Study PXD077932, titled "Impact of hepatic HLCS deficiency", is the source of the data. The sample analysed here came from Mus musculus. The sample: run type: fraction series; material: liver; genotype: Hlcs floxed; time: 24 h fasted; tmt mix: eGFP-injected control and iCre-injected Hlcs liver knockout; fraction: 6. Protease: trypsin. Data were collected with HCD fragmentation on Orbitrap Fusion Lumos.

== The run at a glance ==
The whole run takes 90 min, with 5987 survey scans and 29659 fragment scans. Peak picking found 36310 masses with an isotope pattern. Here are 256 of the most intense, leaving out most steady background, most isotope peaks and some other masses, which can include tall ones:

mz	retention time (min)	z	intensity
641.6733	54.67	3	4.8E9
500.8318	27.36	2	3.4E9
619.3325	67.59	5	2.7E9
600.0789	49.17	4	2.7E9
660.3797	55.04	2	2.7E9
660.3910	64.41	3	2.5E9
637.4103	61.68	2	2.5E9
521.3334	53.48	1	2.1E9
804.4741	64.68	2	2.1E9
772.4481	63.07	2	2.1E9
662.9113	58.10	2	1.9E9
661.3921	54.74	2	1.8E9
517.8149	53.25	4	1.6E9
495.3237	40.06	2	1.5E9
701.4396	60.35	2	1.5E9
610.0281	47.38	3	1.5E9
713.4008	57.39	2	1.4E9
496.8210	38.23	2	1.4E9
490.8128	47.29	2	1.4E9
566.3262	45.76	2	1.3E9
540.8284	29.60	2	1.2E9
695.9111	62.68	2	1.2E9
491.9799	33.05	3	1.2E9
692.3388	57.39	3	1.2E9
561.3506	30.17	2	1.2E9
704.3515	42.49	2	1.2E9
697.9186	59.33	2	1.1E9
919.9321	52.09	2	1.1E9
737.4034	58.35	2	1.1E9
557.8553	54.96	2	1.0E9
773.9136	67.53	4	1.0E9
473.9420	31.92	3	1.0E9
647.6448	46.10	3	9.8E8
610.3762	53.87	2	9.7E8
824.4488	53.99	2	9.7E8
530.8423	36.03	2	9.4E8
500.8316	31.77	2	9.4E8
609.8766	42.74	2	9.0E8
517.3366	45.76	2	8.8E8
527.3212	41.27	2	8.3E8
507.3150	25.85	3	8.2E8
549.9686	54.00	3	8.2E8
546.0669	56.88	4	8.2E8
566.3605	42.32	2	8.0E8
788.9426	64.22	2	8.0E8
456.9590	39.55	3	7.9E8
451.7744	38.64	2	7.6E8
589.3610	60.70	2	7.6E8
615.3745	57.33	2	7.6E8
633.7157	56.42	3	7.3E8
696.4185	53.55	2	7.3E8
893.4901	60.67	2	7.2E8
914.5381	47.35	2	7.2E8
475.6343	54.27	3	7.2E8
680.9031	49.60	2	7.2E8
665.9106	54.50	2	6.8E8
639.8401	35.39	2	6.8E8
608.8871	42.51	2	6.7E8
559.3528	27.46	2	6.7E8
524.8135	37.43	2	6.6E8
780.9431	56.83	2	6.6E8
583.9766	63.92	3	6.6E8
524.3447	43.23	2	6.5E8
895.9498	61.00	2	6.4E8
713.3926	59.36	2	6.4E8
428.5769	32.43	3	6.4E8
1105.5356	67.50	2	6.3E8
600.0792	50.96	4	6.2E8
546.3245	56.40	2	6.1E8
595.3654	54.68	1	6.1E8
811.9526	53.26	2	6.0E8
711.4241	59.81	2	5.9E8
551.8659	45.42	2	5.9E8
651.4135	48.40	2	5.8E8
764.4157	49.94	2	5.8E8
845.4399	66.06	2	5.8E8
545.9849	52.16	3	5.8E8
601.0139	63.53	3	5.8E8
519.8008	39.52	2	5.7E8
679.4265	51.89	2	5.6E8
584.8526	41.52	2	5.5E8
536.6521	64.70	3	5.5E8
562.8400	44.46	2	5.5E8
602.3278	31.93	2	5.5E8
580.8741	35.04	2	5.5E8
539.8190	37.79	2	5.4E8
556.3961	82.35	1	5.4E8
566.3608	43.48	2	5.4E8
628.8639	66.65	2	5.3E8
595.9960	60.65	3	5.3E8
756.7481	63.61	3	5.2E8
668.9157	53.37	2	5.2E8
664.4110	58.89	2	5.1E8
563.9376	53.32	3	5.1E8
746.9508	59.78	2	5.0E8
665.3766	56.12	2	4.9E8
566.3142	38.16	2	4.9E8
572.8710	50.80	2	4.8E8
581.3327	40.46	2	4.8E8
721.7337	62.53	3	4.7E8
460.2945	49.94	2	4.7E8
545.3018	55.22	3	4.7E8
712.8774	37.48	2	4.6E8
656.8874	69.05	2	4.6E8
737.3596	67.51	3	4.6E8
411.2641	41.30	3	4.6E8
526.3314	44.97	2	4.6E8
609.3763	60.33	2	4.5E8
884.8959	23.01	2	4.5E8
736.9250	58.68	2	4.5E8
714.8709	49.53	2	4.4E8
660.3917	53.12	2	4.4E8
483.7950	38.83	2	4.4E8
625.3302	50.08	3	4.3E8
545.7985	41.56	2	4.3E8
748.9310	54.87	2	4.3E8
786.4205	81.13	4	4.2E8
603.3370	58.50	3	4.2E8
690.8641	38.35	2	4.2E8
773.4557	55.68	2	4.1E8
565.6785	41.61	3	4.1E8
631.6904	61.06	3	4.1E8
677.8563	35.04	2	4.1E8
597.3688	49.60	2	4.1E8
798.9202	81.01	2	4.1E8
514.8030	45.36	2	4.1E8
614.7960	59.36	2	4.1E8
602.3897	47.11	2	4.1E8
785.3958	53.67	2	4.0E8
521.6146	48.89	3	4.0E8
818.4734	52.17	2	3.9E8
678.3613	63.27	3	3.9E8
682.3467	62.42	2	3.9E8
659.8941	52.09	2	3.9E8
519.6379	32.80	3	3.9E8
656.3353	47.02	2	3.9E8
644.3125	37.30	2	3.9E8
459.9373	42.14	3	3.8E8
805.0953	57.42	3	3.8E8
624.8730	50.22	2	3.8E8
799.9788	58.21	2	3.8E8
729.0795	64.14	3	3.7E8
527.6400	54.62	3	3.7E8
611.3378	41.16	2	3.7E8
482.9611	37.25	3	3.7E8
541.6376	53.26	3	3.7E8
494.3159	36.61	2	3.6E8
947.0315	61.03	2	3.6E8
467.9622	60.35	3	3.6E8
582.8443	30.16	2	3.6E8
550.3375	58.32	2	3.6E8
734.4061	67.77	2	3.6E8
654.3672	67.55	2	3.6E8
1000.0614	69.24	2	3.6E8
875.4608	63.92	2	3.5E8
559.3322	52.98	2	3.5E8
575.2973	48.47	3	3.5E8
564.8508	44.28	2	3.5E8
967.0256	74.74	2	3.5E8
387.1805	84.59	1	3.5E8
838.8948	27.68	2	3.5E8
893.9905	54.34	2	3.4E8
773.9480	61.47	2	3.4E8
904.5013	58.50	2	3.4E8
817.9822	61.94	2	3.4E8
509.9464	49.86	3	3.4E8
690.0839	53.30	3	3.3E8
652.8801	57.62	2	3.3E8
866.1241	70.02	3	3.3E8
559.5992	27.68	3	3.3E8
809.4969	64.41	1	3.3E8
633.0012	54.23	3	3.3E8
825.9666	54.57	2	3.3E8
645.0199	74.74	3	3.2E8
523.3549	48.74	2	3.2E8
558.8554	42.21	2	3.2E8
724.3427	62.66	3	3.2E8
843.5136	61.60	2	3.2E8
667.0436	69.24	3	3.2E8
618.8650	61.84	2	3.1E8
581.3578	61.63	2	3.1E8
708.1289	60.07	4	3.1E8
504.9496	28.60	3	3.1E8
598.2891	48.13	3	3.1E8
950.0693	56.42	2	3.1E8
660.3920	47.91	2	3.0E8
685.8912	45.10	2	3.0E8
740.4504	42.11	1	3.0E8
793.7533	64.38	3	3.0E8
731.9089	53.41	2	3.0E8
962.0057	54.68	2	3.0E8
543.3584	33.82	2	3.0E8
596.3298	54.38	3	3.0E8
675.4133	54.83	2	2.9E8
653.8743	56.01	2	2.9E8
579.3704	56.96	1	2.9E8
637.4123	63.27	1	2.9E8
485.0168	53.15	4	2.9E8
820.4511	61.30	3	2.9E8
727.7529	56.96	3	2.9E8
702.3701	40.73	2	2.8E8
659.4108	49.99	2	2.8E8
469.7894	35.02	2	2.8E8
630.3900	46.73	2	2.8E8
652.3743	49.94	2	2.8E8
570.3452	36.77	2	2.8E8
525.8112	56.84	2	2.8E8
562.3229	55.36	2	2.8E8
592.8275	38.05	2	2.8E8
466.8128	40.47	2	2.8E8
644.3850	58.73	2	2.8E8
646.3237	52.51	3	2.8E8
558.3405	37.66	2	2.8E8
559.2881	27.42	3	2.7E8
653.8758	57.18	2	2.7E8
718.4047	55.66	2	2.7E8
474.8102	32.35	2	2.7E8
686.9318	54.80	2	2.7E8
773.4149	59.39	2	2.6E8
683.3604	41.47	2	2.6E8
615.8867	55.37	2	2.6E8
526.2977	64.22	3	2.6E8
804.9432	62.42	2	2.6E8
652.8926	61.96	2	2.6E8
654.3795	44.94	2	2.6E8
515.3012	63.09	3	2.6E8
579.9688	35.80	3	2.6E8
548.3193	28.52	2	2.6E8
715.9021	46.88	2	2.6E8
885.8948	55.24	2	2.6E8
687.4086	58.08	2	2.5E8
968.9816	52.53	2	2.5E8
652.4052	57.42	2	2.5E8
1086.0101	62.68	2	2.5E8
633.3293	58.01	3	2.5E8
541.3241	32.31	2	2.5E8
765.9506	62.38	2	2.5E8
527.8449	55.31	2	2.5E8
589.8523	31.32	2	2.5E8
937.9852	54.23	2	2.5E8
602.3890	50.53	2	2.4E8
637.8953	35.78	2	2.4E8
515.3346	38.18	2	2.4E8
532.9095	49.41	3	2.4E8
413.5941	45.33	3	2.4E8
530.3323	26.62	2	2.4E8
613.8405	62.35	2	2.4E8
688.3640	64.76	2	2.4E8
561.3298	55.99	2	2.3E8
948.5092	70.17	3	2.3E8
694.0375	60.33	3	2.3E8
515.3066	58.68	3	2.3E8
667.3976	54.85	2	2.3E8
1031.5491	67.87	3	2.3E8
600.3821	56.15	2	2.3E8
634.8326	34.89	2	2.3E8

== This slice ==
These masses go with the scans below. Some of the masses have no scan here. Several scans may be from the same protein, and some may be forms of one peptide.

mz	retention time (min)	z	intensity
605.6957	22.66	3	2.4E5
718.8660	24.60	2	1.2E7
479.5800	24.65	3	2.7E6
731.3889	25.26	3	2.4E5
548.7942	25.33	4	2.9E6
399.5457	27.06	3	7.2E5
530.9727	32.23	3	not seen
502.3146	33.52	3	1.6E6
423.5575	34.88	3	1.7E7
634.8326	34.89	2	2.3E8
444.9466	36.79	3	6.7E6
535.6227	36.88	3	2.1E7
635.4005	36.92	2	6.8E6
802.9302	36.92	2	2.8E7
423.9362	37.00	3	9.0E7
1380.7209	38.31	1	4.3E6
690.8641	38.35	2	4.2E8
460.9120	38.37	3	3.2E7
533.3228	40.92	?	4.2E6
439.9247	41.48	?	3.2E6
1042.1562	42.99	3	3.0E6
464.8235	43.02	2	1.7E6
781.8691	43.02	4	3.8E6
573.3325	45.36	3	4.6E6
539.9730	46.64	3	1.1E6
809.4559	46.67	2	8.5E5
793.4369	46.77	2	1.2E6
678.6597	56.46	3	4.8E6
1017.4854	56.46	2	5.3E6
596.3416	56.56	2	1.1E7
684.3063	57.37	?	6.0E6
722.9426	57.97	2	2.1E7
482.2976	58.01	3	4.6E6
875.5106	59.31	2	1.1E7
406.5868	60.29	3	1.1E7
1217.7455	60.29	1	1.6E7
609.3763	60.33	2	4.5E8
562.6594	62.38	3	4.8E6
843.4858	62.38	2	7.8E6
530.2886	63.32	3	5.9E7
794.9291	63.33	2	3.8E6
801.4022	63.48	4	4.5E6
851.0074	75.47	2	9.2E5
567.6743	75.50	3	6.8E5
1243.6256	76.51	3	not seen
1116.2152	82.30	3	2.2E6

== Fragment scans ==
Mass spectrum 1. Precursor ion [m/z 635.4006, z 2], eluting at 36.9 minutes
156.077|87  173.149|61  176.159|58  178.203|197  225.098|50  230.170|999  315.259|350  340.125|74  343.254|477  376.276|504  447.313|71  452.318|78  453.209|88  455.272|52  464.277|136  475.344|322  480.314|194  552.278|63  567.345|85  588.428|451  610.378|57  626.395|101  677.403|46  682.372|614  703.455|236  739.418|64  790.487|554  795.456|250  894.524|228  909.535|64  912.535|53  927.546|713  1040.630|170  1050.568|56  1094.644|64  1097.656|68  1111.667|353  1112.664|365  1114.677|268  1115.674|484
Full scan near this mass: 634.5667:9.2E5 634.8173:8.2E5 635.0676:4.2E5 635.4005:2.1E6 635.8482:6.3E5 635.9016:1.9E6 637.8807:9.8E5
Ions assigned:
225.098: HS internal
230.170: whole tag
315.259: a1
340.125: HSD internal
343.254: b1
376.276: y1
452.318: a2
453.209: HSDI internal
455.272: y6-H2O^2
464.277: y6^2
475.344: y2
480.314: b2
567.345: b3
588.428: y3
626.395: precursor-H2O^2
682.372: b4
703.455: y4
790.487: y5
795.456: b5
894.524: b6
909.535: y6-H2O
927.546: y6
Leading candidate: (+229.16)-IHSDIVK(+229.16)
Probability: 0.99
Runners-up: none in contention
Source protein: Glycogen phosphorylase, liver form (Pygl, Q9ET01)

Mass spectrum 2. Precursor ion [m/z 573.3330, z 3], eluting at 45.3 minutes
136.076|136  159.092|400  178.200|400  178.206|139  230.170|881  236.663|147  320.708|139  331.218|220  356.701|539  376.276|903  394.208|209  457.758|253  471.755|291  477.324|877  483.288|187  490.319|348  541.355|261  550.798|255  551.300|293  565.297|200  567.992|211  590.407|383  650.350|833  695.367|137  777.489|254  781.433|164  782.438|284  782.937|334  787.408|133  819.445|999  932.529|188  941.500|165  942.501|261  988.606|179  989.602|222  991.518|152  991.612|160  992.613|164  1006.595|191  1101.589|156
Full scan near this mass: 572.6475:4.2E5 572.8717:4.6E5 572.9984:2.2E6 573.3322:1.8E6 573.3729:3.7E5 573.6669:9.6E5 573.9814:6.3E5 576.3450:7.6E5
Ions assigned:
159.092: immonium W
230.170: whole tag
356.701: b4^2
376.276: y1
477.324: y2
483.288: b2-NH3
590.407: y3
695.367: b4-NH3
941.500: b6
942.501: b6 13C
Leading candidate: (+229.16)-RNPDTQWITK(+229.16) isolated at M+1
Probability: 0.75
Runners-up: VGVSSRINEWLTK(+229.16), 0.15
More than one sequence is compatible with the scan.

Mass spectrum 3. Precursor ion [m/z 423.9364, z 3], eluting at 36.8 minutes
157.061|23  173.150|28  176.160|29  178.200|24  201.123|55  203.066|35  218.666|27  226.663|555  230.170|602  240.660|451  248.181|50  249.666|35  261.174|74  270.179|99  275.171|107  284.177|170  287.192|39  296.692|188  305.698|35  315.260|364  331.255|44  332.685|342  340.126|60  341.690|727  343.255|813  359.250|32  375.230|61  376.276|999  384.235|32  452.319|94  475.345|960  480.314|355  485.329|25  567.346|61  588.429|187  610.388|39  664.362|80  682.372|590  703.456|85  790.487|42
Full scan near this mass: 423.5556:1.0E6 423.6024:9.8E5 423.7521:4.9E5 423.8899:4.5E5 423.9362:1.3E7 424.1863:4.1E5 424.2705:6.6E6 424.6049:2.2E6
The same neutral mass as scan 1, at another charge and at about the same time. Recurring here: scan 1's b2, b3, b4, y1, y2, y3, y4 and y5.
Ions assigned:
203.066: SD internal
230.170: whole tag
240.660: b2^2
275.171: b3-H2O^2
284.177: b3^2
315.260: a1
332.685: b4-H2O^2
340.126: HSD internal
341.690: b4^2
343.255: b1
359.250: y1-NH3
376.276: y1
452.319: a2
475.345: y2
480.314: b2
567.346: b3
588.429: y3
664.362: b4-H2O
682.372: b4
703.456: y4
790.487: y5
Leading candidate: (+229.16)-IHSDIVK(+229.16)
Probability: 0.99
Runners-up: none in contention
Source protein: Glycogen phosphorylase, liver form (Pygl, Q9ET01)

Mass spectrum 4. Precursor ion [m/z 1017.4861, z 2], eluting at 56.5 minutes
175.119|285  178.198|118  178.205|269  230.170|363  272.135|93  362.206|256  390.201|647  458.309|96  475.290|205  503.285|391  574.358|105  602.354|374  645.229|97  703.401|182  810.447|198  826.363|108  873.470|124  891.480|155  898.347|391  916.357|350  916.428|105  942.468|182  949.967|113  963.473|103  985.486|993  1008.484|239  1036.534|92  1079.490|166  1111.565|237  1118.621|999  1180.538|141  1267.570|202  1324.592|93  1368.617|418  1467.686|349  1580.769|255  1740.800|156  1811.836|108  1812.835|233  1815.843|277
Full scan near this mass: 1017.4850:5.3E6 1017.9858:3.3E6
Ions assigned:
175.119: y1
230.170: whole tag
362.206: a1
390.201: b1
475.290: a2
503.285: b2
574.358: a3
602.354: b3
703.401: b4
873.470: b6-H2O
891.480: b6
916.428: y8-CH4SO
985.486: precursor-CH4SO^2
1008.484: precursor-H2O^2
1036.534: b7-H2O
1079.490: y9-CH4SO
1111.565: b8
1180.538: y10-CH4SO
1267.570: y11-CH4SO
1368.617: y12-CH4SO
1467.686: y13-CH4SO
1580.769: y14-CH4SO
Leading candidate: (+229.16)-C(+57.02)IVTSTYGWTANM(+15.99)ER
Probability: 0.95
Runners-up: none in contention
Source protein: Heat shock protein HSP 90-beta (Hsp90ab1, P11499) (or a close relative)

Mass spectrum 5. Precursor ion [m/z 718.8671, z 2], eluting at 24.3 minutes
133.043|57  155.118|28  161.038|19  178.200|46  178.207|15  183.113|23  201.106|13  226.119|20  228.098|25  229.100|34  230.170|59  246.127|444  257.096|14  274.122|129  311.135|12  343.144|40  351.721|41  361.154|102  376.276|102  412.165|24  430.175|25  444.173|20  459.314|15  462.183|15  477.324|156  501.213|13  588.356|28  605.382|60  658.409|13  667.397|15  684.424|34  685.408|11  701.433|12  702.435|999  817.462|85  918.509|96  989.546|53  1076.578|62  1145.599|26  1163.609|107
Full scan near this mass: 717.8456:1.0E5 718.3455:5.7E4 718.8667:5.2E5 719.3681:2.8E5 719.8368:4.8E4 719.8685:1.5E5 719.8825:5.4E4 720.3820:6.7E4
Ions assigned:
133.043: a1
226.119: PQ internal
230.170: whole tag
246.127: a2
274.122: b2
343.144: b3-H2O
361.154: b3
376.276: y1
430.175: b4-H2O
459.314: y2-H2O
477.324: y2
501.213: b5-H2O
588.356: y3-NH3
605.382: y3
684.424: y4-H2O
685.408: y4-NH3
702.435: y4
817.462: y5
918.509: y6
989.546: y7
1076.578: y8
1145.599: y9-H2O
1163.609: y9
Leading candidate: C(+57.02)LSSATDPQTK(+229.16)
Probability: 0.99
Runners-up: none in contention
Source protein: Protein transport protein Sec31A (Sec31a, Q3UPL0)

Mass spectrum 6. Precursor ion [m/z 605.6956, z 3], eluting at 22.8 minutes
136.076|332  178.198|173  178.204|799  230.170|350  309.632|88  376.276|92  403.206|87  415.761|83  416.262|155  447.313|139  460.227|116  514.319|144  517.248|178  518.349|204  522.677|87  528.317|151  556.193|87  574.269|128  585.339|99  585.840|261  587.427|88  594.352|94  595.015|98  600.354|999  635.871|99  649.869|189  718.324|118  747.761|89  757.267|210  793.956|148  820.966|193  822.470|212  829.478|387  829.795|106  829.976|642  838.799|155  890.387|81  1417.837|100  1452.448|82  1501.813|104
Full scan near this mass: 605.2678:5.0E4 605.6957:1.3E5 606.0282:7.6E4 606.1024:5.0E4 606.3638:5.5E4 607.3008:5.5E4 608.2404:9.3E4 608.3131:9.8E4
Ions assigned: no ion series assigned
Leading candidate: no peptide assigned

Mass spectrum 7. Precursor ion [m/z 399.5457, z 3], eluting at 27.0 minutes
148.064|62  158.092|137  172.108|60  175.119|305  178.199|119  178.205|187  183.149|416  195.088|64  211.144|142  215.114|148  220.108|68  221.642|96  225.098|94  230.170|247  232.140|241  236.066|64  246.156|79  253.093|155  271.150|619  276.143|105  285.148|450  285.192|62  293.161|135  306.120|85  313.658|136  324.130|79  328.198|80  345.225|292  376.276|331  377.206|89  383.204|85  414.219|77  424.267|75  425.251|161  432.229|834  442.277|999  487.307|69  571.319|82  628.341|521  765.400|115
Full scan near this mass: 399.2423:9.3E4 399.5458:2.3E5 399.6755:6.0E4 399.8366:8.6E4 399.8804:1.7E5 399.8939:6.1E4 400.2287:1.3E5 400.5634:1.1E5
Ions assigned: no ion series assigned
Leading candidate: no reliable match

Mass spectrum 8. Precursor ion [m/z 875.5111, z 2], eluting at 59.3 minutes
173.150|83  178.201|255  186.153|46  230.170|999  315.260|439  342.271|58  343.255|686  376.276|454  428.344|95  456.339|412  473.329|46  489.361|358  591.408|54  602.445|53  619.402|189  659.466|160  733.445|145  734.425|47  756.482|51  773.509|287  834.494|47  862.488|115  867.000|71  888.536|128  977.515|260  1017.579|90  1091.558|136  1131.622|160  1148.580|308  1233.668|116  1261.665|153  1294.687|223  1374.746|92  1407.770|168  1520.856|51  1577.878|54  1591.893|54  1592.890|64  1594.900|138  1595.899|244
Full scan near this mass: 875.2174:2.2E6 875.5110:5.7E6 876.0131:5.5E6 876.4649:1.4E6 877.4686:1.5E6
Ions assigned:
230.170: whole tag
315.260: a1
343.255: b1
376.276: y1
428.344: a2
456.339: b2
489.361: y2
591.408: a3
602.445: y3
619.402: b3
659.466: y4
733.445: b4
756.482: y5-NH3
773.509: y5
834.494: a5
862.488: b5
867.000: precursor-NH3^2
888.536: y6
977.515: b6
1017.579: y7
1091.558: b7
1131.622: y8
1148.580: b8
1233.668: a9
1261.665: b9
1294.687: y9
1374.746: b10
1407.770: y10
Leading candidate: (+229.16)-IIYNEDNGIIK(+229.16)
Probability: 0.99
Runners-up: none in contention
Source protein: Large ribosomal subunit protein uL4 (Rpl4, Q9D8E6)

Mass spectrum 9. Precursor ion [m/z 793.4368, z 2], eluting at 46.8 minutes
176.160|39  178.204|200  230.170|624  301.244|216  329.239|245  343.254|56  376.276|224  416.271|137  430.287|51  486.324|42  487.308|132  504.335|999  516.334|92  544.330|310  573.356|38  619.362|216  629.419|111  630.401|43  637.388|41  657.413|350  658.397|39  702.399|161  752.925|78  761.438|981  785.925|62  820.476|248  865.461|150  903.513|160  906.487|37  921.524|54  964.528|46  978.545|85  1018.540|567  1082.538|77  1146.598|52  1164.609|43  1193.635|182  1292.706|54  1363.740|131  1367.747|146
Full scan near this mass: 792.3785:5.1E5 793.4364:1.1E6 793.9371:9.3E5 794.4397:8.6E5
Ions assigned:
230.170: whole tag
301.244: a1
329.239: b1
376.276: y1
416.271: b2
486.324: y2-H2O
487.308: y2-NH3
504.335: y2
516.334: a3
544.330: b3
619.362: y3
629.419: a4
657.413: b4
702.399: y4-CH4SO
761.438: precursor-CH4SO^2
820.476: b5
865.461: y5-CH4SO
903.513: b6-CH4SO
978.545: y6-CH4SO
1018.540: b7-CH4SO
1082.538: b7
1146.598: b8-CH4SO
1193.635: y8-CH4SO
Leading candidate: (+229.16)-VSQLYM(+15.99)N(+0.98)QK(+229.16)
Probability: 0.99
Runners-up: none in contention
Source protein: Glycogen phosphorylase, liver form (Pygl, Q9ET01)

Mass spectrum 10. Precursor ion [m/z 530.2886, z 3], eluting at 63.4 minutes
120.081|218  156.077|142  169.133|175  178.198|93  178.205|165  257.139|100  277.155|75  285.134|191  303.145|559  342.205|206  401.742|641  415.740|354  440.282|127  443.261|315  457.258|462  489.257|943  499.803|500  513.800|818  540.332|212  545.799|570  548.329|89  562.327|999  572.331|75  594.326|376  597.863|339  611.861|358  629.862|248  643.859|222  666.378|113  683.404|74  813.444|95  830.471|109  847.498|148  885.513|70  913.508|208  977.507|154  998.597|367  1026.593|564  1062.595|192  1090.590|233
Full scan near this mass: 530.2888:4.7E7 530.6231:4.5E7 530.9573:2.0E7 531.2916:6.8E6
Ions assigned:
120.081: immonium F
285.134: y2-H2O
303.145: y2
342.205: b4^2
415.740: b5^2
440.282: b2-NH3
489.257: b6^2
545.799: b7^2
594.326: b8^2
643.859: b9^2
666.378: b4-NH3
683.404: b4
813.444: b5-NH3
830.471: b5
913.508: b6-CH4SO
977.507: b6
1026.593: b7-CH4SO
1062.595: a7
1090.590: b7
Leading candidate: (+229.16)-ARPEFM(+15.99)LPVHF
Probability: 0.99
Runners-up: none in contention
Source protein: Glycogen phosphorylase, liver form (Pygl, Q9ET01)

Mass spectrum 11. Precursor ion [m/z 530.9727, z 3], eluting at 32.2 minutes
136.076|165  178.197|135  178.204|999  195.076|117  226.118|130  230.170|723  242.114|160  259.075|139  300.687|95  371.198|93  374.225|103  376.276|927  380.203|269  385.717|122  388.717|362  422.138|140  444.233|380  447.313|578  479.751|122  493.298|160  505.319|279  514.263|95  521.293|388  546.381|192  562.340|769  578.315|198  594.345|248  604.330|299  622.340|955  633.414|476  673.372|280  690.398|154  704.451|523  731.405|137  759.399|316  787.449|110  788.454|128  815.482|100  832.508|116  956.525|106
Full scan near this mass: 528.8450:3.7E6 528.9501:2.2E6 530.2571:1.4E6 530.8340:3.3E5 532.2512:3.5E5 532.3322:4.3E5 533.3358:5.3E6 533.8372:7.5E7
Ions assigned:
230.170: whole tag
371.198: b5-H2O^2
374.225: b2
376.276: y1
380.203: b5^2
444.233: b6^2
447.313: y2
479.751: b7^2
493.298: a3
514.263: b8-H2O^2
521.293: b3
546.381: y3
594.345: a4
604.330: b4-H2O
622.340: b4
633.414: y4
704.451: y5
731.405: a5
759.399: b5
815.482: y6-NH3
832.508: y6
Leading candidate: (+229.16)-GSFTHQASVAK(+229.16)
Probability: 0.99
Runners-up: none in contention
Source protein: Tripeptidyl-peptidase 1 (Tpp1, O89023)

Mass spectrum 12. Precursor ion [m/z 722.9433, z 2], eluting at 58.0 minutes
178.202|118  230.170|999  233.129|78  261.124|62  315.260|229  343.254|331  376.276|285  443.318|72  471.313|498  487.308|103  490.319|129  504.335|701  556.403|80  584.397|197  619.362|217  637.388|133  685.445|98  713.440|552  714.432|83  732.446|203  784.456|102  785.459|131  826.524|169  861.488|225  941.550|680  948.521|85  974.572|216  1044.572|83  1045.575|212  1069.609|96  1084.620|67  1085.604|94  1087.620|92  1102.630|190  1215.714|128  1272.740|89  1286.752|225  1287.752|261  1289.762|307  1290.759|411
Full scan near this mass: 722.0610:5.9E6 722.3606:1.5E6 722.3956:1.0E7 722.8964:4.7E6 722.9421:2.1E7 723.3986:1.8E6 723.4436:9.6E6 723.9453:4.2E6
Ions assigned:
230.170: whole tag
315.260: a1
343.254: b1
376.276: y1
443.318: a2
471.313: b2
487.308: y2-NH3
504.335: y2
556.403: a3
584.397: b3
619.362: y3
685.445: a4
713.440: b4
714.432: precursor-NH3^2
732.446: y4
826.524: b5
861.488: y5
941.550: b6
974.572: y6
1069.609: b7
1084.620: y7-H2O
1085.604: y7-NH3
1102.630: y7
Leading candidate: (+229.16)-LQLEIDQK(+229.16)
Probability: 0.99
Runners-up: none in contention
Source protein: Nuclear migration protein nudC (Nudc, O35685)

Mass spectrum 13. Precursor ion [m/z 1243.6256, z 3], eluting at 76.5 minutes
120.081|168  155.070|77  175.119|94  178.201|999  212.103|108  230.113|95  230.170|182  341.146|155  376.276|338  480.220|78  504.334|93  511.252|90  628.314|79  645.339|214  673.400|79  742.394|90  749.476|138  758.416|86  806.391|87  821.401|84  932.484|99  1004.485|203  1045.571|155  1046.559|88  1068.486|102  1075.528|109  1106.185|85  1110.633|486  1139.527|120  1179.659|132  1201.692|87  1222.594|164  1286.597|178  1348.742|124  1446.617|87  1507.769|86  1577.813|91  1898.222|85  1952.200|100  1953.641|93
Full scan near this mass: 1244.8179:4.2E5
Ions assigned:
120.081: immonium F
175.119: y1
230.170: whole tag
341.146: PDQ internal
511.252: PDQVA internal
628.314: y5-NH3
645.339: y5
742.394: b6-CH4SO
758.416: y6
806.391: b6
1004.485: b8-CH4SO
1068.486: b8
1075.528: b9-CH4SO
1110.633: y10
1139.527: b9
1222.594: b10-CH4SO
1286.597: b10
1348.742: y12
1577.813: y14
Leading candidate: (+229.16)-DGM(+15.99)GTVFDAFPDQVAIQLNDTHPALAIPELMR isolated at M+1
Probability: 0.80
Runners-up: none in contention
Source protein: Glycogen phosphorylase, liver form (Pygl, Q9ET01), if the peptide is right

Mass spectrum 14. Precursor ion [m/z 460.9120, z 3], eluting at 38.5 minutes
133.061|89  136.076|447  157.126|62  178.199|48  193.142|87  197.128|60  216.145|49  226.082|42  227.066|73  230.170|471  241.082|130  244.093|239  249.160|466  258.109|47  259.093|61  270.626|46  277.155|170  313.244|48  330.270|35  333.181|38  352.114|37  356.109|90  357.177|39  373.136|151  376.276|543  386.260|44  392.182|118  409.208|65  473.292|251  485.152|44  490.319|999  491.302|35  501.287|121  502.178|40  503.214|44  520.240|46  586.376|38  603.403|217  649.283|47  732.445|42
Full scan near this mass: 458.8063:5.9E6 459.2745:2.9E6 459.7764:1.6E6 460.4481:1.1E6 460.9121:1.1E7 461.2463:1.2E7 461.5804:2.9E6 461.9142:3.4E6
Ions assigned:
136.076: immonium Y
230.170: whole tag
241.082: EE-H2O internal
244.093: DQ internal
249.160: a2
258.109: QE internal
259.093: EE internal
277.155: b2
357.177: IDQ internal
373.136: DQE internal
376.276: y1
392.182: b3
473.292: y2-NH3
490.319: y2
502.178: DQEE internal
503.214: b4-NH3
520.240: b4
586.376: y3-NH3
603.403: y3
649.283: b5
732.445: y4
Leading candidate: YIDQEELNK(+229.16)
Probability: 0.99
Runners-up: none in contention
Source protein: Heat shock protein HSP 90-beta (Hsp90ab1, P11499) (or a close relative)

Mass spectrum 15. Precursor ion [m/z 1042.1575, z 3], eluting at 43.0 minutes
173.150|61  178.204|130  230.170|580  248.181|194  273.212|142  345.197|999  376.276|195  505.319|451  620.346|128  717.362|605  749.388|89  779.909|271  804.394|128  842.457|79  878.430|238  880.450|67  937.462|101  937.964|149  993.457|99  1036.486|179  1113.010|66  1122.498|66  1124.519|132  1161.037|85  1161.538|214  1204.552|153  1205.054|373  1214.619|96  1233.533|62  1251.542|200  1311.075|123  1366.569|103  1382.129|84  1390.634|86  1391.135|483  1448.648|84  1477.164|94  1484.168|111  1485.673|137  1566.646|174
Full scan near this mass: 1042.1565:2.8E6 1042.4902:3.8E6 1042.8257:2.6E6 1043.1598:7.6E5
Ions assigned:
230.170: whole tag
345.197: b1
376.276: y1
505.319: y2
620.346: y3
717.362: b5
749.388: y4
779.909: b11^2
804.394: b6
878.430: y5
937.462: b14^2
937.964: b14^2 13C
993.457: y6
1036.486: precursor-NH3^3
1122.498: y7
1161.037: y16^2
1161.538: y16^2 13C
1204.552: y17^2
1205.054: y17^2 13C
1233.533: y8-H2O
1251.542: y8
1366.569: y9
1382.129: y21-NH3^2
1390.634: y21^2
1566.646: y11
Leading candidate: (+229.16)-N(+0.98)GSLDSPGK(+229.16)QDAEDEEDEEDEK(+229.16)
Probability: 0.99
Runners-up: none in contention
Source protein: Nuclear migration protein nudC (Nudc, O35685)

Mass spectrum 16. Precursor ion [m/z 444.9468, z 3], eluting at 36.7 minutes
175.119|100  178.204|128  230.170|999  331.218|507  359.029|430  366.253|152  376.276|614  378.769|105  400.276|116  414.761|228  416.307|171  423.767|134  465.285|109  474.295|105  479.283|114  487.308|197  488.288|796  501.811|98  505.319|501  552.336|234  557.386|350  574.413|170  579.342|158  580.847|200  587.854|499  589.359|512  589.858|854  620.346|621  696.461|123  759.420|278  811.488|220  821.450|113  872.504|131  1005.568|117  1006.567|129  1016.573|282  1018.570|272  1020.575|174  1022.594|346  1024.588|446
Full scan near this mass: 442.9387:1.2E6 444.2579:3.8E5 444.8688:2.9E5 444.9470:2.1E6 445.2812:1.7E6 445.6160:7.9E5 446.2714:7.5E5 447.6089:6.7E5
Ions assigned:
230.170: whole tag
331.218: b1
376.276: y1
414.761: b5^2
416.307: a2
479.283: b6^2
487.308: y2-H2O
488.288: y2-NH3
501.811: y6^2
505.319: y2
557.386: b3
620.346: y3
696.461: b4-NH3
759.420: y4-NH3
811.488: b5-NH3
872.504: y5-NH3
Leading candidate: (+229.16)-TLLRDEK(+229.16)
Probability: 0.99
Runners-up: none in contention
Source protein: Talin-1 (Tln1, P26039)

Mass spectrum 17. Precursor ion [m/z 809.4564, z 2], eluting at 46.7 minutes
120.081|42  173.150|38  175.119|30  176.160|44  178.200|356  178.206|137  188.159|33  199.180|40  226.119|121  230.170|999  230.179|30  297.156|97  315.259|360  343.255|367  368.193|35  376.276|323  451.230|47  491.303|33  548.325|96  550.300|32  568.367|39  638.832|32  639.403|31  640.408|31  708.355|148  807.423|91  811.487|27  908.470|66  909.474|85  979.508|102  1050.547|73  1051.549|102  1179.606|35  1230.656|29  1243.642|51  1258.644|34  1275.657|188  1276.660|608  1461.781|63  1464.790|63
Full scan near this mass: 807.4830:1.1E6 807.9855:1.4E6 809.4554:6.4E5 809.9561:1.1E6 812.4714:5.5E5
Ions assigned:
230.170: whole tag
297.156: PQA internal
315.259: a1
343.255: b1
368.193: PQAA internal
376.276: y1
491.303: y2
548.325: y3
568.367: b3
639.403: b4
708.355: y4
807.423: y5
811.487: b6
908.470: y6
979.508: y7
1050.547: y8
1275.657: y10
Leading candidate: (+229.16)-IPQAATVC(+57.02)GDK(+229.16)
Probability: 0.99
Runners-up: none in contention
Source protein: Protein transport protein Sec16B (Sec16b, Q91XT4)

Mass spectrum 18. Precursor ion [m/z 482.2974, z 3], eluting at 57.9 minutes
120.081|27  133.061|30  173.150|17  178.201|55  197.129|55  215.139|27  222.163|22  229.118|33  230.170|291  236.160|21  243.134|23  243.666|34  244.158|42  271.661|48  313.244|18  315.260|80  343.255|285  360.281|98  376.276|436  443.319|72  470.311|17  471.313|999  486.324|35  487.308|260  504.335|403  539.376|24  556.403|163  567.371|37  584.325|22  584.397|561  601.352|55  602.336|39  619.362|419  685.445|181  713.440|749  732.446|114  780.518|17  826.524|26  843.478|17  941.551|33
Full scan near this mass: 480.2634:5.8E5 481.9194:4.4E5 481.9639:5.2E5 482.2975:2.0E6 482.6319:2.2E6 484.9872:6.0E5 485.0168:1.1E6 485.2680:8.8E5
The same neutral mass as scan 12, at another charge and at about the same time. Shared peaks include that scan's b3, b4, b5, b6, y1, y2, y3 and y4.
Ions assigned:
215.139: LE-CO internal
229.118: ID internal
230.170: whole tag
243.134: LE internal
244.158: y2-NH3^2
315.260: a1
343.255: b1
376.276: y1
443.319: a2
471.313: b2
486.324: y2-H2O
487.308: y2-NH3
504.335: y2
556.403: a3
567.371: b3-NH3
584.397: b3
601.352: y3-H2O
602.336: y3-NH3
619.362: y3
685.445: a4
713.440: b4
732.446: y4
826.524: b5
843.478: y5-H2O
941.551: b6
Leading candidate: (+229.16)-LQLEIDQK(+229.16)
Probability: 0.99
Runners-up: none in contention
Source protein: Nuclear migration protein nudC (Nudc, O35685)

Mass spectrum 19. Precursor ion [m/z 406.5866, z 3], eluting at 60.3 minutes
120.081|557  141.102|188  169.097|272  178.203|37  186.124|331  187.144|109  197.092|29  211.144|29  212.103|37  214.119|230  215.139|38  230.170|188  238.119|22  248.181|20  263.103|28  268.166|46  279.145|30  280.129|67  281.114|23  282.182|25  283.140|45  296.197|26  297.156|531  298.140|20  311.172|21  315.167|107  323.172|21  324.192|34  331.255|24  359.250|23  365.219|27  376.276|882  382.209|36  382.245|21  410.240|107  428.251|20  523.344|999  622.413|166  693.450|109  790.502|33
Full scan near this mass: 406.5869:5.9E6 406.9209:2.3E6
Ions assigned:
120.081: immonium F
141.102: PA-CO internal
169.097: PA internal
186.124: a2
187.144: TL-CO internal
197.092: b2-NH3
211.144: LP internal
214.119: b2
215.139: TL internal
230.170: whole tag
268.166: PAV internal
282.182: LPA internal
297.156: b3-H2O
298.140: b3-NH3
315.167: b3
359.250: y1-NH3
376.276: y1
410.240: b4-H2O
428.251: b4
523.344: y2
622.413: y3
693.450: y4
790.502: y5
Leading candidate: NVTLPAVFK(+229.16)
Probability: 0.99
Runners-up: none in contention
Source protein: Large ribosomal subunit protein uL4 (Rpl4, Q9D8E6)

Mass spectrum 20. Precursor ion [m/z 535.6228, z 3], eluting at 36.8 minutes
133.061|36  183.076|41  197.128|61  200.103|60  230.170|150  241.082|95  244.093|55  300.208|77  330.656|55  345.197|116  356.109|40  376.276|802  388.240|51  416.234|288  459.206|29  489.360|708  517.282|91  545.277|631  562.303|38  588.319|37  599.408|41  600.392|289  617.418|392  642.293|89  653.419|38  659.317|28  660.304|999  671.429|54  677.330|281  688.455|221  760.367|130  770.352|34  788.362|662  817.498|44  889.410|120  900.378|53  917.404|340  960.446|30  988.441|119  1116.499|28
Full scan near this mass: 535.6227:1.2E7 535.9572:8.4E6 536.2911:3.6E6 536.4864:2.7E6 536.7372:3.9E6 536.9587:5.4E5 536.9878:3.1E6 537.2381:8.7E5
Ions assigned:
200.103: AQ internal
230.170: whole tag
244.093: DQ internal
345.197: b1
376.276: y1
388.240: a2
416.234: b2
489.360: y2
517.282: a3
545.277: b3
599.408: y3-H2O
600.392: y3-NH3
617.418: y3
642.293: b4-H2O
660.304: b4
671.429: y4-NH3
688.455: y4
760.367: a5
770.352: b5-H2O
788.362: b5
817.498: y5
889.410: a6
900.378: b6-NH3
917.404: b6
960.446: a7
988.441: b7
1116.499: b8
Leading candidate: (+229.16)-DAEDQEAQLK(+229.16)
Probability: 0.99
Runners-up: none in contention
Source protein: Nuclear migration protein nudC (Nudc, O35685)

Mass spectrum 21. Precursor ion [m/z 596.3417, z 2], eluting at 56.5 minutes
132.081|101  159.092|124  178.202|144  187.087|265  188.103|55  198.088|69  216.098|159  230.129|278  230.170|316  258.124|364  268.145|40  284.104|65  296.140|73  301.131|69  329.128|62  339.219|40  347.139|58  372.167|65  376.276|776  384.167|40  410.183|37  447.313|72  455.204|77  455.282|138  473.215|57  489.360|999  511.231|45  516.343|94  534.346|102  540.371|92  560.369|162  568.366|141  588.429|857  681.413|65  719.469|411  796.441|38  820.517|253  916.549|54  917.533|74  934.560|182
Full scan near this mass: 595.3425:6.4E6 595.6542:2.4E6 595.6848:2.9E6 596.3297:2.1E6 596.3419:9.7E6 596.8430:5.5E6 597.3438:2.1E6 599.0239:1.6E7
Ions assigned:
159.092: immonium W
188.103: NT-CO internal
198.088: NT-H2O internal
216.098: NT internal
230.129: a2
230.170: whole tag
258.124: b2
301.131: WN internal
329.128: NTM-H2O internal
347.139: NTM internal
372.167: b3
376.276: y1
455.204: b4-H2O
473.215: b4
489.360: y2
588.429: y3
719.469: y4
820.517: y5
916.549: y6-H2O
917.533: y6-NH3
934.560: y6
Leading candidate: AWNTMVLK(+229.16)
Probability: 0.99
Runners-up: none in contention
Source protein: Glycogen phosphorylase, liver form (Pygl, Q9ET01)

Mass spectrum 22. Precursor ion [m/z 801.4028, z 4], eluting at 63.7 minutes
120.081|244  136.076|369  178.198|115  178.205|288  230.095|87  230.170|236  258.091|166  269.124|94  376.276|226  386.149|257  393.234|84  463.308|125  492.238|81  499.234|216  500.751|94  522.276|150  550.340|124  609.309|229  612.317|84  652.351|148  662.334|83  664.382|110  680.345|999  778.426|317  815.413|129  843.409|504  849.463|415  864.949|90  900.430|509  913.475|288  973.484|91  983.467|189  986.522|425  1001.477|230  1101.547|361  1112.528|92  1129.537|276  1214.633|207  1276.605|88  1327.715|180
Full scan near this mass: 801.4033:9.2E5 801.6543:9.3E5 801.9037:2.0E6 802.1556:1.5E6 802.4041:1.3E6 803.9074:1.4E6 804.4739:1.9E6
Ions assigned:
120.081: immonium F
136.076: immonium Y
230.095: PC(+57.02)-CO internal
230.170: whole tag
258.091: PC(+57.02) internal
376.276: y1
386.149: PC(+57.02)Q internal
393.234: b1
463.308: y2
499.234: PC(+57.02)QL internal
522.276: b2
550.340: y3
609.309: b3
612.317: PC(+57.02)QLL internal
652.351: a4
662.334: b4-H2O
664.382: y4
680.345: b4
778.426: y5
815.413: a5
843.409: b5
849.463: y6
864.949: y13^2
900.430: b6
913.475: y14^2
973.484: a7
983.467: b7-H2O
986.522: y7
1001.477: b7
1101.547: y8
1129.537: b8
1214.633: y9
1276.605: b9
1327.715: y10
Leading candidate: (+229.16)-YESAYGTQFTPC(+57.02)QLLLDHANNSSK(+229.16)
Probability: 0.99
Runners-up: none in contention
Source protein: Trifunctional enzyme subunit alpha, mitochondrial (Hadha, Q8BMS1)

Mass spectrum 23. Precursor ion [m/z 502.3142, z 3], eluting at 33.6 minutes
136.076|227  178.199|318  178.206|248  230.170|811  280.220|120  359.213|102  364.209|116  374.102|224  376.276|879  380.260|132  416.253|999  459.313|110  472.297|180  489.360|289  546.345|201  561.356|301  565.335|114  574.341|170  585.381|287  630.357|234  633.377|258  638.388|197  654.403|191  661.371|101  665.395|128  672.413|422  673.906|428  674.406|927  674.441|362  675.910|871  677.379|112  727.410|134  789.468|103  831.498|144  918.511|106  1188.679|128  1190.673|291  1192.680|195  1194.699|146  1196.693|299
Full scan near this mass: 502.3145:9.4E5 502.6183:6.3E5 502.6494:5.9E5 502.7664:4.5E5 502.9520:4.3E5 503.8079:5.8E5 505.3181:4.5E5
Ions assigned:
230.170: whole tag
376.276: y1
416.253: b3^2
561.356: y3
565.335: b6^2
674.441: y4
789.468: y5
831.498: b3
918.511: y6
Leading candidate: (+229.16)-K(+229.16)EDLGQK(+229.16)
Probability: 0.99
Runners-up: none in contention
Source protein: Protein transport protein Sec31A (Sec31a, Q3UPL0)

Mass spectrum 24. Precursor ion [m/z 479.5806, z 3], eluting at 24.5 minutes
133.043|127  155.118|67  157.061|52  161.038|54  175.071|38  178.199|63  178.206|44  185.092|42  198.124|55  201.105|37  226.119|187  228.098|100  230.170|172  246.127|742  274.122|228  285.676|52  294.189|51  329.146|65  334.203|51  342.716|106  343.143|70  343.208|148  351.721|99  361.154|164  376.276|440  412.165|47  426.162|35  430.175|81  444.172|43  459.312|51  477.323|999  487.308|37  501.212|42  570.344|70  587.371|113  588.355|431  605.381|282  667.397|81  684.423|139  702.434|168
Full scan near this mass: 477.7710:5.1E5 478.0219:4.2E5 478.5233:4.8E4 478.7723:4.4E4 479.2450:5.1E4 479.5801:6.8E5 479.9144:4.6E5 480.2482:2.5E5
The same neutral mass as scan 5, in a different charge state and at about the same time. Shared peaks include scan 5's b2, b3, y1, y2, y3 and y4.
Ions assigned:
133.043: a1
157.061: SS-H2O internal
175.071: SS internal
198.124: PQ-CO internal
226.119: PQ internal
230.170: whole tag
246.127: a2
274.122: b2
294.189: y3-H2O^2
342.716: y4-H2O^2
343.143: b3-H2O
343.208: y4-NH3^2
351.721: y4^2
361.154: b3
376.276: y1
430.175: b4-H2O
459.312: y2-H2O
477.323: y2
501.212: b5-H2O
587.371: y3-H2O
588.355: y3-NH3
605.381: y3
684.423: y4-H2O
702.434: y4
Leading candidate: C(+57.02)LSSATDPQTK(+229.16)
Probability: 0.99
Runners-up: none in contention
Source protein: Protein transport protein Sec31A (Sec31a, Q3UPL0)

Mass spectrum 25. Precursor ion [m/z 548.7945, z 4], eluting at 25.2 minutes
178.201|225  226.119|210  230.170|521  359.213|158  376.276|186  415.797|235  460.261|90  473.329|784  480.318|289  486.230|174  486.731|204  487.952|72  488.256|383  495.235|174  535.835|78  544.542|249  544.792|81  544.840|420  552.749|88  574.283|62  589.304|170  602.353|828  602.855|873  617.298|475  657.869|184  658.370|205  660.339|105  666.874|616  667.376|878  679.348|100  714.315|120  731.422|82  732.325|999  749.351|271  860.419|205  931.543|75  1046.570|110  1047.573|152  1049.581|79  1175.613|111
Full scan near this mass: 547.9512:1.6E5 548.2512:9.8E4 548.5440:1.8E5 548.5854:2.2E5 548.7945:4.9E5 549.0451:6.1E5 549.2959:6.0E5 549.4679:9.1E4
Ions assigned:
230.170: whole tag
376.276: y1
415.797: y3^2
473.329: y2
480.318: y4^2
486.230: b6-H2O^2
486.731: b6-H2O^2 13C
495.235: b6^2
535.835: y5-H2O^2
544.542: precursor-NH3^4
544.792: precursor-NH3^4 13C
544.840: y5^2
552.749: b7^2
602.353: y6^2
602.855: y6^2 13C
657.869: y7-H2O^2
658.370: y7-H2O^2 13C
666.874: y7^2
667.376: y7^2 13C
860.419: b5
Leading candidate: EEEDK(+229.16)EDEEK(+229.16)PK(+229.16)
Probability: 0.99
Runners-up: none in contention
Source protein: Heat shock protein HSP 90-beta (Hsp90ab1, P11499)

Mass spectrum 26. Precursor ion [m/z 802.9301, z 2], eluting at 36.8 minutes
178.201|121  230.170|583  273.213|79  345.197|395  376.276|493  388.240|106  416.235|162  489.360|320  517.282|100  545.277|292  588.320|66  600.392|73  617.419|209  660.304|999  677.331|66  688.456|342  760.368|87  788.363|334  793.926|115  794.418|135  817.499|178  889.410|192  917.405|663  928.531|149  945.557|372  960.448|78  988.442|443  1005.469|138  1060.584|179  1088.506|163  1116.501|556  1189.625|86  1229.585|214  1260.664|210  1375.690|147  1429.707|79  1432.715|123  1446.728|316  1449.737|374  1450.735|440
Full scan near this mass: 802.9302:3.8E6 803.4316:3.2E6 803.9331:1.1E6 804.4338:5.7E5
The same neutral mass as scan 20, in a different charge state and at about the same time. The peaks in common include that scan's b6, b7, b8, y1, y2, y3, y4 and y5.
Ions assigned:
230.170: whole tag
345.197: b1
376.276: y1
388.240: a2
416.235: b2
489.360: y2
517.282: a3
545.277: b3
600.392: y3-NH3
617.419: y3
660.304: b4
688.456: y4
760.368: a5
788.363: b5
793.926: precursor-H2O^2
794.418: precursor-NH3^2
817.499: y5
889.410: a6
917.405: b6
928.531: y6-NH3
945.557: y6
960.448: a7
988.442: b7
1060.584: y7
1088.506: a8
1116.501: b8
1189.625: y8
1229.585: b9
1260.664: y9
Leading candidate: (+229.16)-DAEDQEAQLK(+229.16)
Probability: 0.99
Runners-up: none in contention
Source protein: Nuclear migration protein nudC (Nudc, O35685)

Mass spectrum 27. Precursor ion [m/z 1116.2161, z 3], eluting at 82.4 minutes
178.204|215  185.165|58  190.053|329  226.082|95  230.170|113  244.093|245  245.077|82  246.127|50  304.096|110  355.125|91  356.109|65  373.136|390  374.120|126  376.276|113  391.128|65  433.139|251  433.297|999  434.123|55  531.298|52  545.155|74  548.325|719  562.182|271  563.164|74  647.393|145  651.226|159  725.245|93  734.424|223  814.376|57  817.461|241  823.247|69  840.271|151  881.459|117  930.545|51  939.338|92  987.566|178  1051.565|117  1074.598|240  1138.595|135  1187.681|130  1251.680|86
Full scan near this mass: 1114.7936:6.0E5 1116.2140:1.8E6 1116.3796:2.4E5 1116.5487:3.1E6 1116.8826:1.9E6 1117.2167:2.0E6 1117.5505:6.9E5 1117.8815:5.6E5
Ions assigned:
190.053: b1
230.170: whole tag
356.109: DEE-H2O internal
374.120: DEE internal
376.276: y1
391.128: TEC(+57.02) internal
433.297: y2
434.123: b3
545.155: b4-H2O
563.164: b4
823.247: b6-H2O
Leading candidate: (+42.01)-M(+15.99)DEEYDVIVLGTGLTEC(+57.02)ILSGIM(+15.99)SVNGK(+229.16)
Probability: 0.60
Runners-up: none in contention
Source protein: Rab GDP dissociation inhibitor alpha (Gdi1, P50396), if the peptide is right

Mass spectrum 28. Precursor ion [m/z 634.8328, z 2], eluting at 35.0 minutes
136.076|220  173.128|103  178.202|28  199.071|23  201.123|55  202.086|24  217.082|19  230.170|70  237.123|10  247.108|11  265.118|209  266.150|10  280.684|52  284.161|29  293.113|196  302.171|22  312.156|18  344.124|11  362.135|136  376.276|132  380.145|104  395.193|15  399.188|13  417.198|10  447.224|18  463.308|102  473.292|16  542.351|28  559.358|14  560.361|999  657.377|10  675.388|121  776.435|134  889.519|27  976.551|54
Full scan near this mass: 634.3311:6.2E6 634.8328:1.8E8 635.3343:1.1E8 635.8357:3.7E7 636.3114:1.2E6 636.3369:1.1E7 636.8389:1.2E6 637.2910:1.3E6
Ions assigned:
136.076: immonium Y
173.128: SL-CO internal
199.071: ES-H2O internal
201.123: SL internal
217.082: ES internal
230.170: whole tag
265.118: a2
284.161: SLT-H2O internal
293.113: b2
302.171: SLT internal
362.135: b3-H2O
376.276: y1
380.145: b3
417.198: SLTD internal
463.308: y2
542.351: y3-H2O
560.361: y3
657.377: y4-H2O
675.388: y4
776.435: y5
889.519: y6
976.551: y7
Leading candidate: YESLTDPSK(+229.16)
Probability: 0.99
Runners-up: none in contention
Source protein: Heat shock protein HSP 90-beta (Hsp90ab1, P11499) (or a close relative)

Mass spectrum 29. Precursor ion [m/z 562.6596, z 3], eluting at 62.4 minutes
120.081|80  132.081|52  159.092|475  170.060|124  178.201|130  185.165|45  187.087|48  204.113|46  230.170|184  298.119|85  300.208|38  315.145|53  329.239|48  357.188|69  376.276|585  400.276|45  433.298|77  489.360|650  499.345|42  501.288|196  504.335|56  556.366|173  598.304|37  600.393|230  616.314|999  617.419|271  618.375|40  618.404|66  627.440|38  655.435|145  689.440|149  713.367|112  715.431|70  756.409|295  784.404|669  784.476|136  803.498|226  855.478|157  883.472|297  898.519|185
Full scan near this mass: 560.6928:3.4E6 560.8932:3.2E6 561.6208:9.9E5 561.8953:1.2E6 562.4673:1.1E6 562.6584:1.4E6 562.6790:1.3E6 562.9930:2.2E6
Ions assigned:
159.092: immonium W
230.170: whole tag
315.145: WQ internal
329.239: b1
376.276: y1
489.360: y2
501.288: b3
598.304: b4-H2O
600.393: y3-NH3
616.314: b4
617.419: y3
713.367: b5
756.409: a6
784.404: b6
803.498: y4
855.478: a7
883.472: b7
Leading candidate: (+229.16)-VGDDPAVWQLK(+229.16)
Probability: 0.99
Runners-up: none in contention
Source protein: Talin-1 (Tln1, P26039)
Further peaks fit a co-eluting peptide: (+229.16)-GIVGVENVAELK(+229.16)/3 at m/z 562.68, with b2 400.276, b3 499.345, b4 556.366, y3 618.404, b5 655.435, y4 689.440, b6 784.476, b7 898.519

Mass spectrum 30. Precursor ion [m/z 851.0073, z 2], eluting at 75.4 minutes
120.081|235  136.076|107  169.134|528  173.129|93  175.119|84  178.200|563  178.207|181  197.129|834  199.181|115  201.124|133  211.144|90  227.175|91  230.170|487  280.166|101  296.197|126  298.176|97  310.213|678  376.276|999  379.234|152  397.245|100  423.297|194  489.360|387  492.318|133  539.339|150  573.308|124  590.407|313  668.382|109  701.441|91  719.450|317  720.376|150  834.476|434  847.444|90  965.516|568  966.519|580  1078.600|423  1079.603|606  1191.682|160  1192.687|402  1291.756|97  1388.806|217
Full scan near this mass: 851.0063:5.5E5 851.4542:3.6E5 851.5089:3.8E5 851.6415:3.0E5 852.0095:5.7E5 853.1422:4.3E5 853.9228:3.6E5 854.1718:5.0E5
Ions assigned:
173.129: a2
201.124: b2
230.170: whole tag
280.166: SLP-H2O internal
296.197: b3-H2O
298.176: SLP internal
310.213: LPV internal
376.276: y1
397.245: SLPV internal
423.297: LPVI internal
489.360: y2
492.318: b5-H2O
590.407: y3
701.441: y4-H2O
719.450: y4
834.476: y5
965.516: y6
966.519: y6 13C
1078.600: y7
1191.682: y8
Leading candidate: ISLPVILMDETLK(+229.16)
Probability: 0.99
Runners-up: none in contention
Source protein: Sarcoplasmic/endoplasmic reticulum calcium ATPase 2 (Atp2a2, O55143)

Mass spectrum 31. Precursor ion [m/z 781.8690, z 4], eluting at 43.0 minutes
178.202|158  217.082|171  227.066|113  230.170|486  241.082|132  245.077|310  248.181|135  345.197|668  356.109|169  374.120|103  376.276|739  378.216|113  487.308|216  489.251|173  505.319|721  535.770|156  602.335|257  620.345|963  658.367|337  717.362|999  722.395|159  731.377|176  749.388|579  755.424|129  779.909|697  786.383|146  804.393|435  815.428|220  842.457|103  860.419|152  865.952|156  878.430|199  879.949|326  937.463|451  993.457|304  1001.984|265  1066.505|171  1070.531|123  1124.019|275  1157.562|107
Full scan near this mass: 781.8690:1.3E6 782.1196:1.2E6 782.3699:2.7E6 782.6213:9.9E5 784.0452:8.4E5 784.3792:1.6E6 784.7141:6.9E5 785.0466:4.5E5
The same neutral mass as scan 15, in a different charge state and at about the same time. The peaks in common include that scan's b11^2, b14^2, y1, y2, y3, y4, y5 and y6.
Ions assigned:
217.082: ED-CO internal
227.066: ED-H2O internal
230.170: whole tag
245.077: ED internal
345.197: b1
356.109: EDE-H2O internal
374.120: EDE internal
376.276: y1
487.308: y2-H2O
489.251: b3
505.319: y2
602.335: b4
620.345: y3
658.367: b9^2
717.362: b5
722.395: b10^2
731.377: y4-H2O
749.388: y4
755.424: PGK(+229.16)QD internal
779.909: b11^2
786.383: b6-H2O
804.393: b6
815.428: b12^2
860.419: y5-H2O
878.430: y5
879.949: b13^2
937.463: b14^2
993.457: y6
1001.984: b15^2
1066.505: b16^2
1124.019: b17^2
Leading candidate: (+229.16)-N(+0.98)GSLDSPGK(+229.16)QDAEDEEDEEDEK(+229.16)
Probability: 0.99
Runners-up: none in contention
Source protein: Nuclear migration protein nudC (Nudc, O35685)

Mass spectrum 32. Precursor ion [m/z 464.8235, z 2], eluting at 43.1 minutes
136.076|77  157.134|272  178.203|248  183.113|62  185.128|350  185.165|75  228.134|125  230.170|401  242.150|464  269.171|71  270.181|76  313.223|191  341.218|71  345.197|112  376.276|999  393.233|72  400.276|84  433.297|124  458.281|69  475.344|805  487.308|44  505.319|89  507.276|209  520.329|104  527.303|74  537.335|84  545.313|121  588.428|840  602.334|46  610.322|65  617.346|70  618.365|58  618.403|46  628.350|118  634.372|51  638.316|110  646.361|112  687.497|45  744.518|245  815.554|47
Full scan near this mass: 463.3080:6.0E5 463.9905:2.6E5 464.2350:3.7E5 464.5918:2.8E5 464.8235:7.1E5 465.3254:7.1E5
Ions assigned:
157.134: a2
185.128: b2
228.134: AGV internal
230.170: whole tag
242.150: b3
270.181: GVL internal
313.223: a4
341.218: b4
376.276: y1
475.344: y2
588.428: y3
687.497: y4
744.518: y5
815.554: y6
Leading candidate: LAGVLVK(+229.16)
Probability: 0.98
Runners-up: none in contention
Source protein: Acyl-CoA synthetase short-chain family member 3, mitochondrial (Acss3, Q14DH7) (or a close relative)

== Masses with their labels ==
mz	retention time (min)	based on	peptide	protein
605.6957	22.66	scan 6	unknown	-
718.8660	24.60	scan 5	C(+57.02)LSSATDPQTK(+229.16)	Sec31a
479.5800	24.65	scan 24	C(+57.02)LSSATDPQTK(+229.16)	Sec31a
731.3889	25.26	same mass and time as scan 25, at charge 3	EEEDK(+229.16)EDEEK(+229.16)PK(+229.16)	Hsp90ab1
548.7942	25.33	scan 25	EEEDK(+229.16)EDEEK(+229.16)PK(+229.16)	Hsp90ab1
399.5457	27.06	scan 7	unknown	-
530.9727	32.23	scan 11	(+229.16)-GSFTHQASVAK(+229.16)	Tpp1
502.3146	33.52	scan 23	(+229.16)-K(+229.16)EDLGQK(+229.16)	Sec31a
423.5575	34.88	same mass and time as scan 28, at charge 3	YESLTDPSK(+229.16)	Hsp90ab1 (or a close relative)
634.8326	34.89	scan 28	YESLTDPSK(+229.16)	Hsp90ab1 (or a close relative)
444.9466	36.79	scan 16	(+229.16)-TLLRDEK(+229.16)	Tln1
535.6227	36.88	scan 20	(+229.16)-DAEDQEAQLK(+229.16)	Nudc
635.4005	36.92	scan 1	(+229.16)-IHSDIVK(+229.16)	Pygl
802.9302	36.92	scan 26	(+229.16)-DAEDQEAQLK(+229.16)	Nudc
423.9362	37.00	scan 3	(+229.16)-IHSDIVK(+229.16)	Pygl
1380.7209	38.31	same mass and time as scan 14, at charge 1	YIDQEELNK(+229.16)	Hsp90ab1 (or a close relative)
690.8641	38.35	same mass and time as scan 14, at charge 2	YIDQEELNK(+229.16)	Hsp90ab1 (or a close relative)
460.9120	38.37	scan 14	YIDQEELNK(+229.16)	Hsp90ab1 (or a close relative)
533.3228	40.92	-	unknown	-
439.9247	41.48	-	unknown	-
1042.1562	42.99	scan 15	(+229.16)-N(+0.98)GSLDSPGK(+229.16)QDAEDEEDEEDEK(+229.16)	Nudc
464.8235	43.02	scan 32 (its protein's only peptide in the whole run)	LAGVLVK(+229.16)	Acss3 (or a close relative) (rests on one peptide)
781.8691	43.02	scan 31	(+229.16)-N(+0.98)GSLDSPGK(+229.16)QDAEDEEDEEDEK(+229.16)	Nudc
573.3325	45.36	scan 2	(+229.16)-RNPDTQWITK(+229.16) isolated at M+1 (uncertain)	-
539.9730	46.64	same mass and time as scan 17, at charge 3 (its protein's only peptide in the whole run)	(+229.16)-IPQAATVC(+57.02)GDK(+229.16)	Sec16b (rests on one peptide)
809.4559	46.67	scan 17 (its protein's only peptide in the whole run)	(+229.16)-IPQAATVC(+57.02)GDK(+229.16)	Sec16b (rests on one peptide)
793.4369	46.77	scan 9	(+229.16)-VSQLYM(+15.99)N(+0.98)QK(+229.16)	Pygl
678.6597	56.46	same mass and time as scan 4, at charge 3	(+229.16)-C(+57.02)IVTSTYGWTANM(+15.99)ER	Hsp90ab1 (or a close relative)
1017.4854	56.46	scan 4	(+229.16)-C(+57.02)IVTSTYGWTANM(+15.99)ER	Hsp90ab1 (or a close relative)
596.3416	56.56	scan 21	AWNTMVLK(+229.16)	Pygl
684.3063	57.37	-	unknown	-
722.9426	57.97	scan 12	(+229.16)-LQLEIDQK(+229.16)	Nudc
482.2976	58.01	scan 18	(+229.16)-LQLEIDQK(+229.16)	Nudc
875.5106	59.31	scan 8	(+229.16)-IIYNEDNGIIK(+229.16)	Rpl4
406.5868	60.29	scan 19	NVTLPAVFK(+229.16)	Rpl4
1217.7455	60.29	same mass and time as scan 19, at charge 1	NVTLPAVFK(+229.16)	Rpl4
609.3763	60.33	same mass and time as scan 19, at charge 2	NVTLPAVFK(+229.16)	Rpl4
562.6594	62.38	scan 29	(+229.16)-VGDDPAVWQLK(+229.16)	Tln1
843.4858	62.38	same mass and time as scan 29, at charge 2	(+229.16)-VGDDPAVWQLK(+229.16)	Tln1
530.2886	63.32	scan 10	(+229.16)-ARPEFM(+15.99)LPVHF	Pygl
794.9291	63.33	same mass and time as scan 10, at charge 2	(+229.16)-ARPEFM(+15.99)LPVHF	Pygl
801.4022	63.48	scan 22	(+229.16)-YESAYGTQFTPC(+57.02)QLLLDHANNSSK(+229.16)	Hadha
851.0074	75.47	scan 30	ISLPVILMDETLK(+229.16)	Atp2a2
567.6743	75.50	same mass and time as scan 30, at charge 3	ISLPVILMDETLK(+229.16)	Atp2a2
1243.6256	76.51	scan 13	(+229.16)-DGM(+15.99)GTVFDAFPDQVAIQLNDTHPALAIPELMR isolated at M+1 (uncertain)	Pygl, if the peptide is right
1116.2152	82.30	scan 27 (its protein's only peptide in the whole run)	(+42.01)-M(+15.99)DEEYDVIVLGTGLTEC(+57.02)ILSGIM(+15.99)SVNGK(+229.16) (uncertain)	Gdi1, if the peptide is right (rests on one peptide)

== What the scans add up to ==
- Scans 1, 3, 9, 10 and 21: 4 peptides of Glycogen phosphorylase, liver form (Pygl, Q9ET01). These scans cover residues 193-203, 459-465 and 788-804 of its 850 residues. Scan 13 may belong here too.
- Scans 4, 14, 25 and 28: 4 peptides of Heat shock protein HSP 90-beta (Hsp90ab1, P11499). These scans cover residues 56-64, 238-249, 276-284 and 590-604 of its 724 residues. 3 of the peptides could also come from a close relative.
- Scans 5, 23 and 24: 2 peptides of Protein transport protein Sec31A (Sec31a, Q3UPL0). These scans cover residues 496-502 and 1140-1150 of its 1230 residues.
- Scans 8 and 19: 2 peptides of Large ribosomal subunit protein uL4 (Rpl4, Q9D8E6). These scans cover residues 21-29 and 209-219 of its 419 residues.
- Scans 12, 15, 18, 20, 26 and 31: 3 peptides of Nuclear migration protein nudC (Nudc, O35685). These scans cover residues 115-122 and 124-155 of its 332 residues.
- Scans 16 and 29: 2 peptides of Talin-1 (Tln1, P26039). These scans cover residues 150-156 and 2105-2115 of its 2541 residues.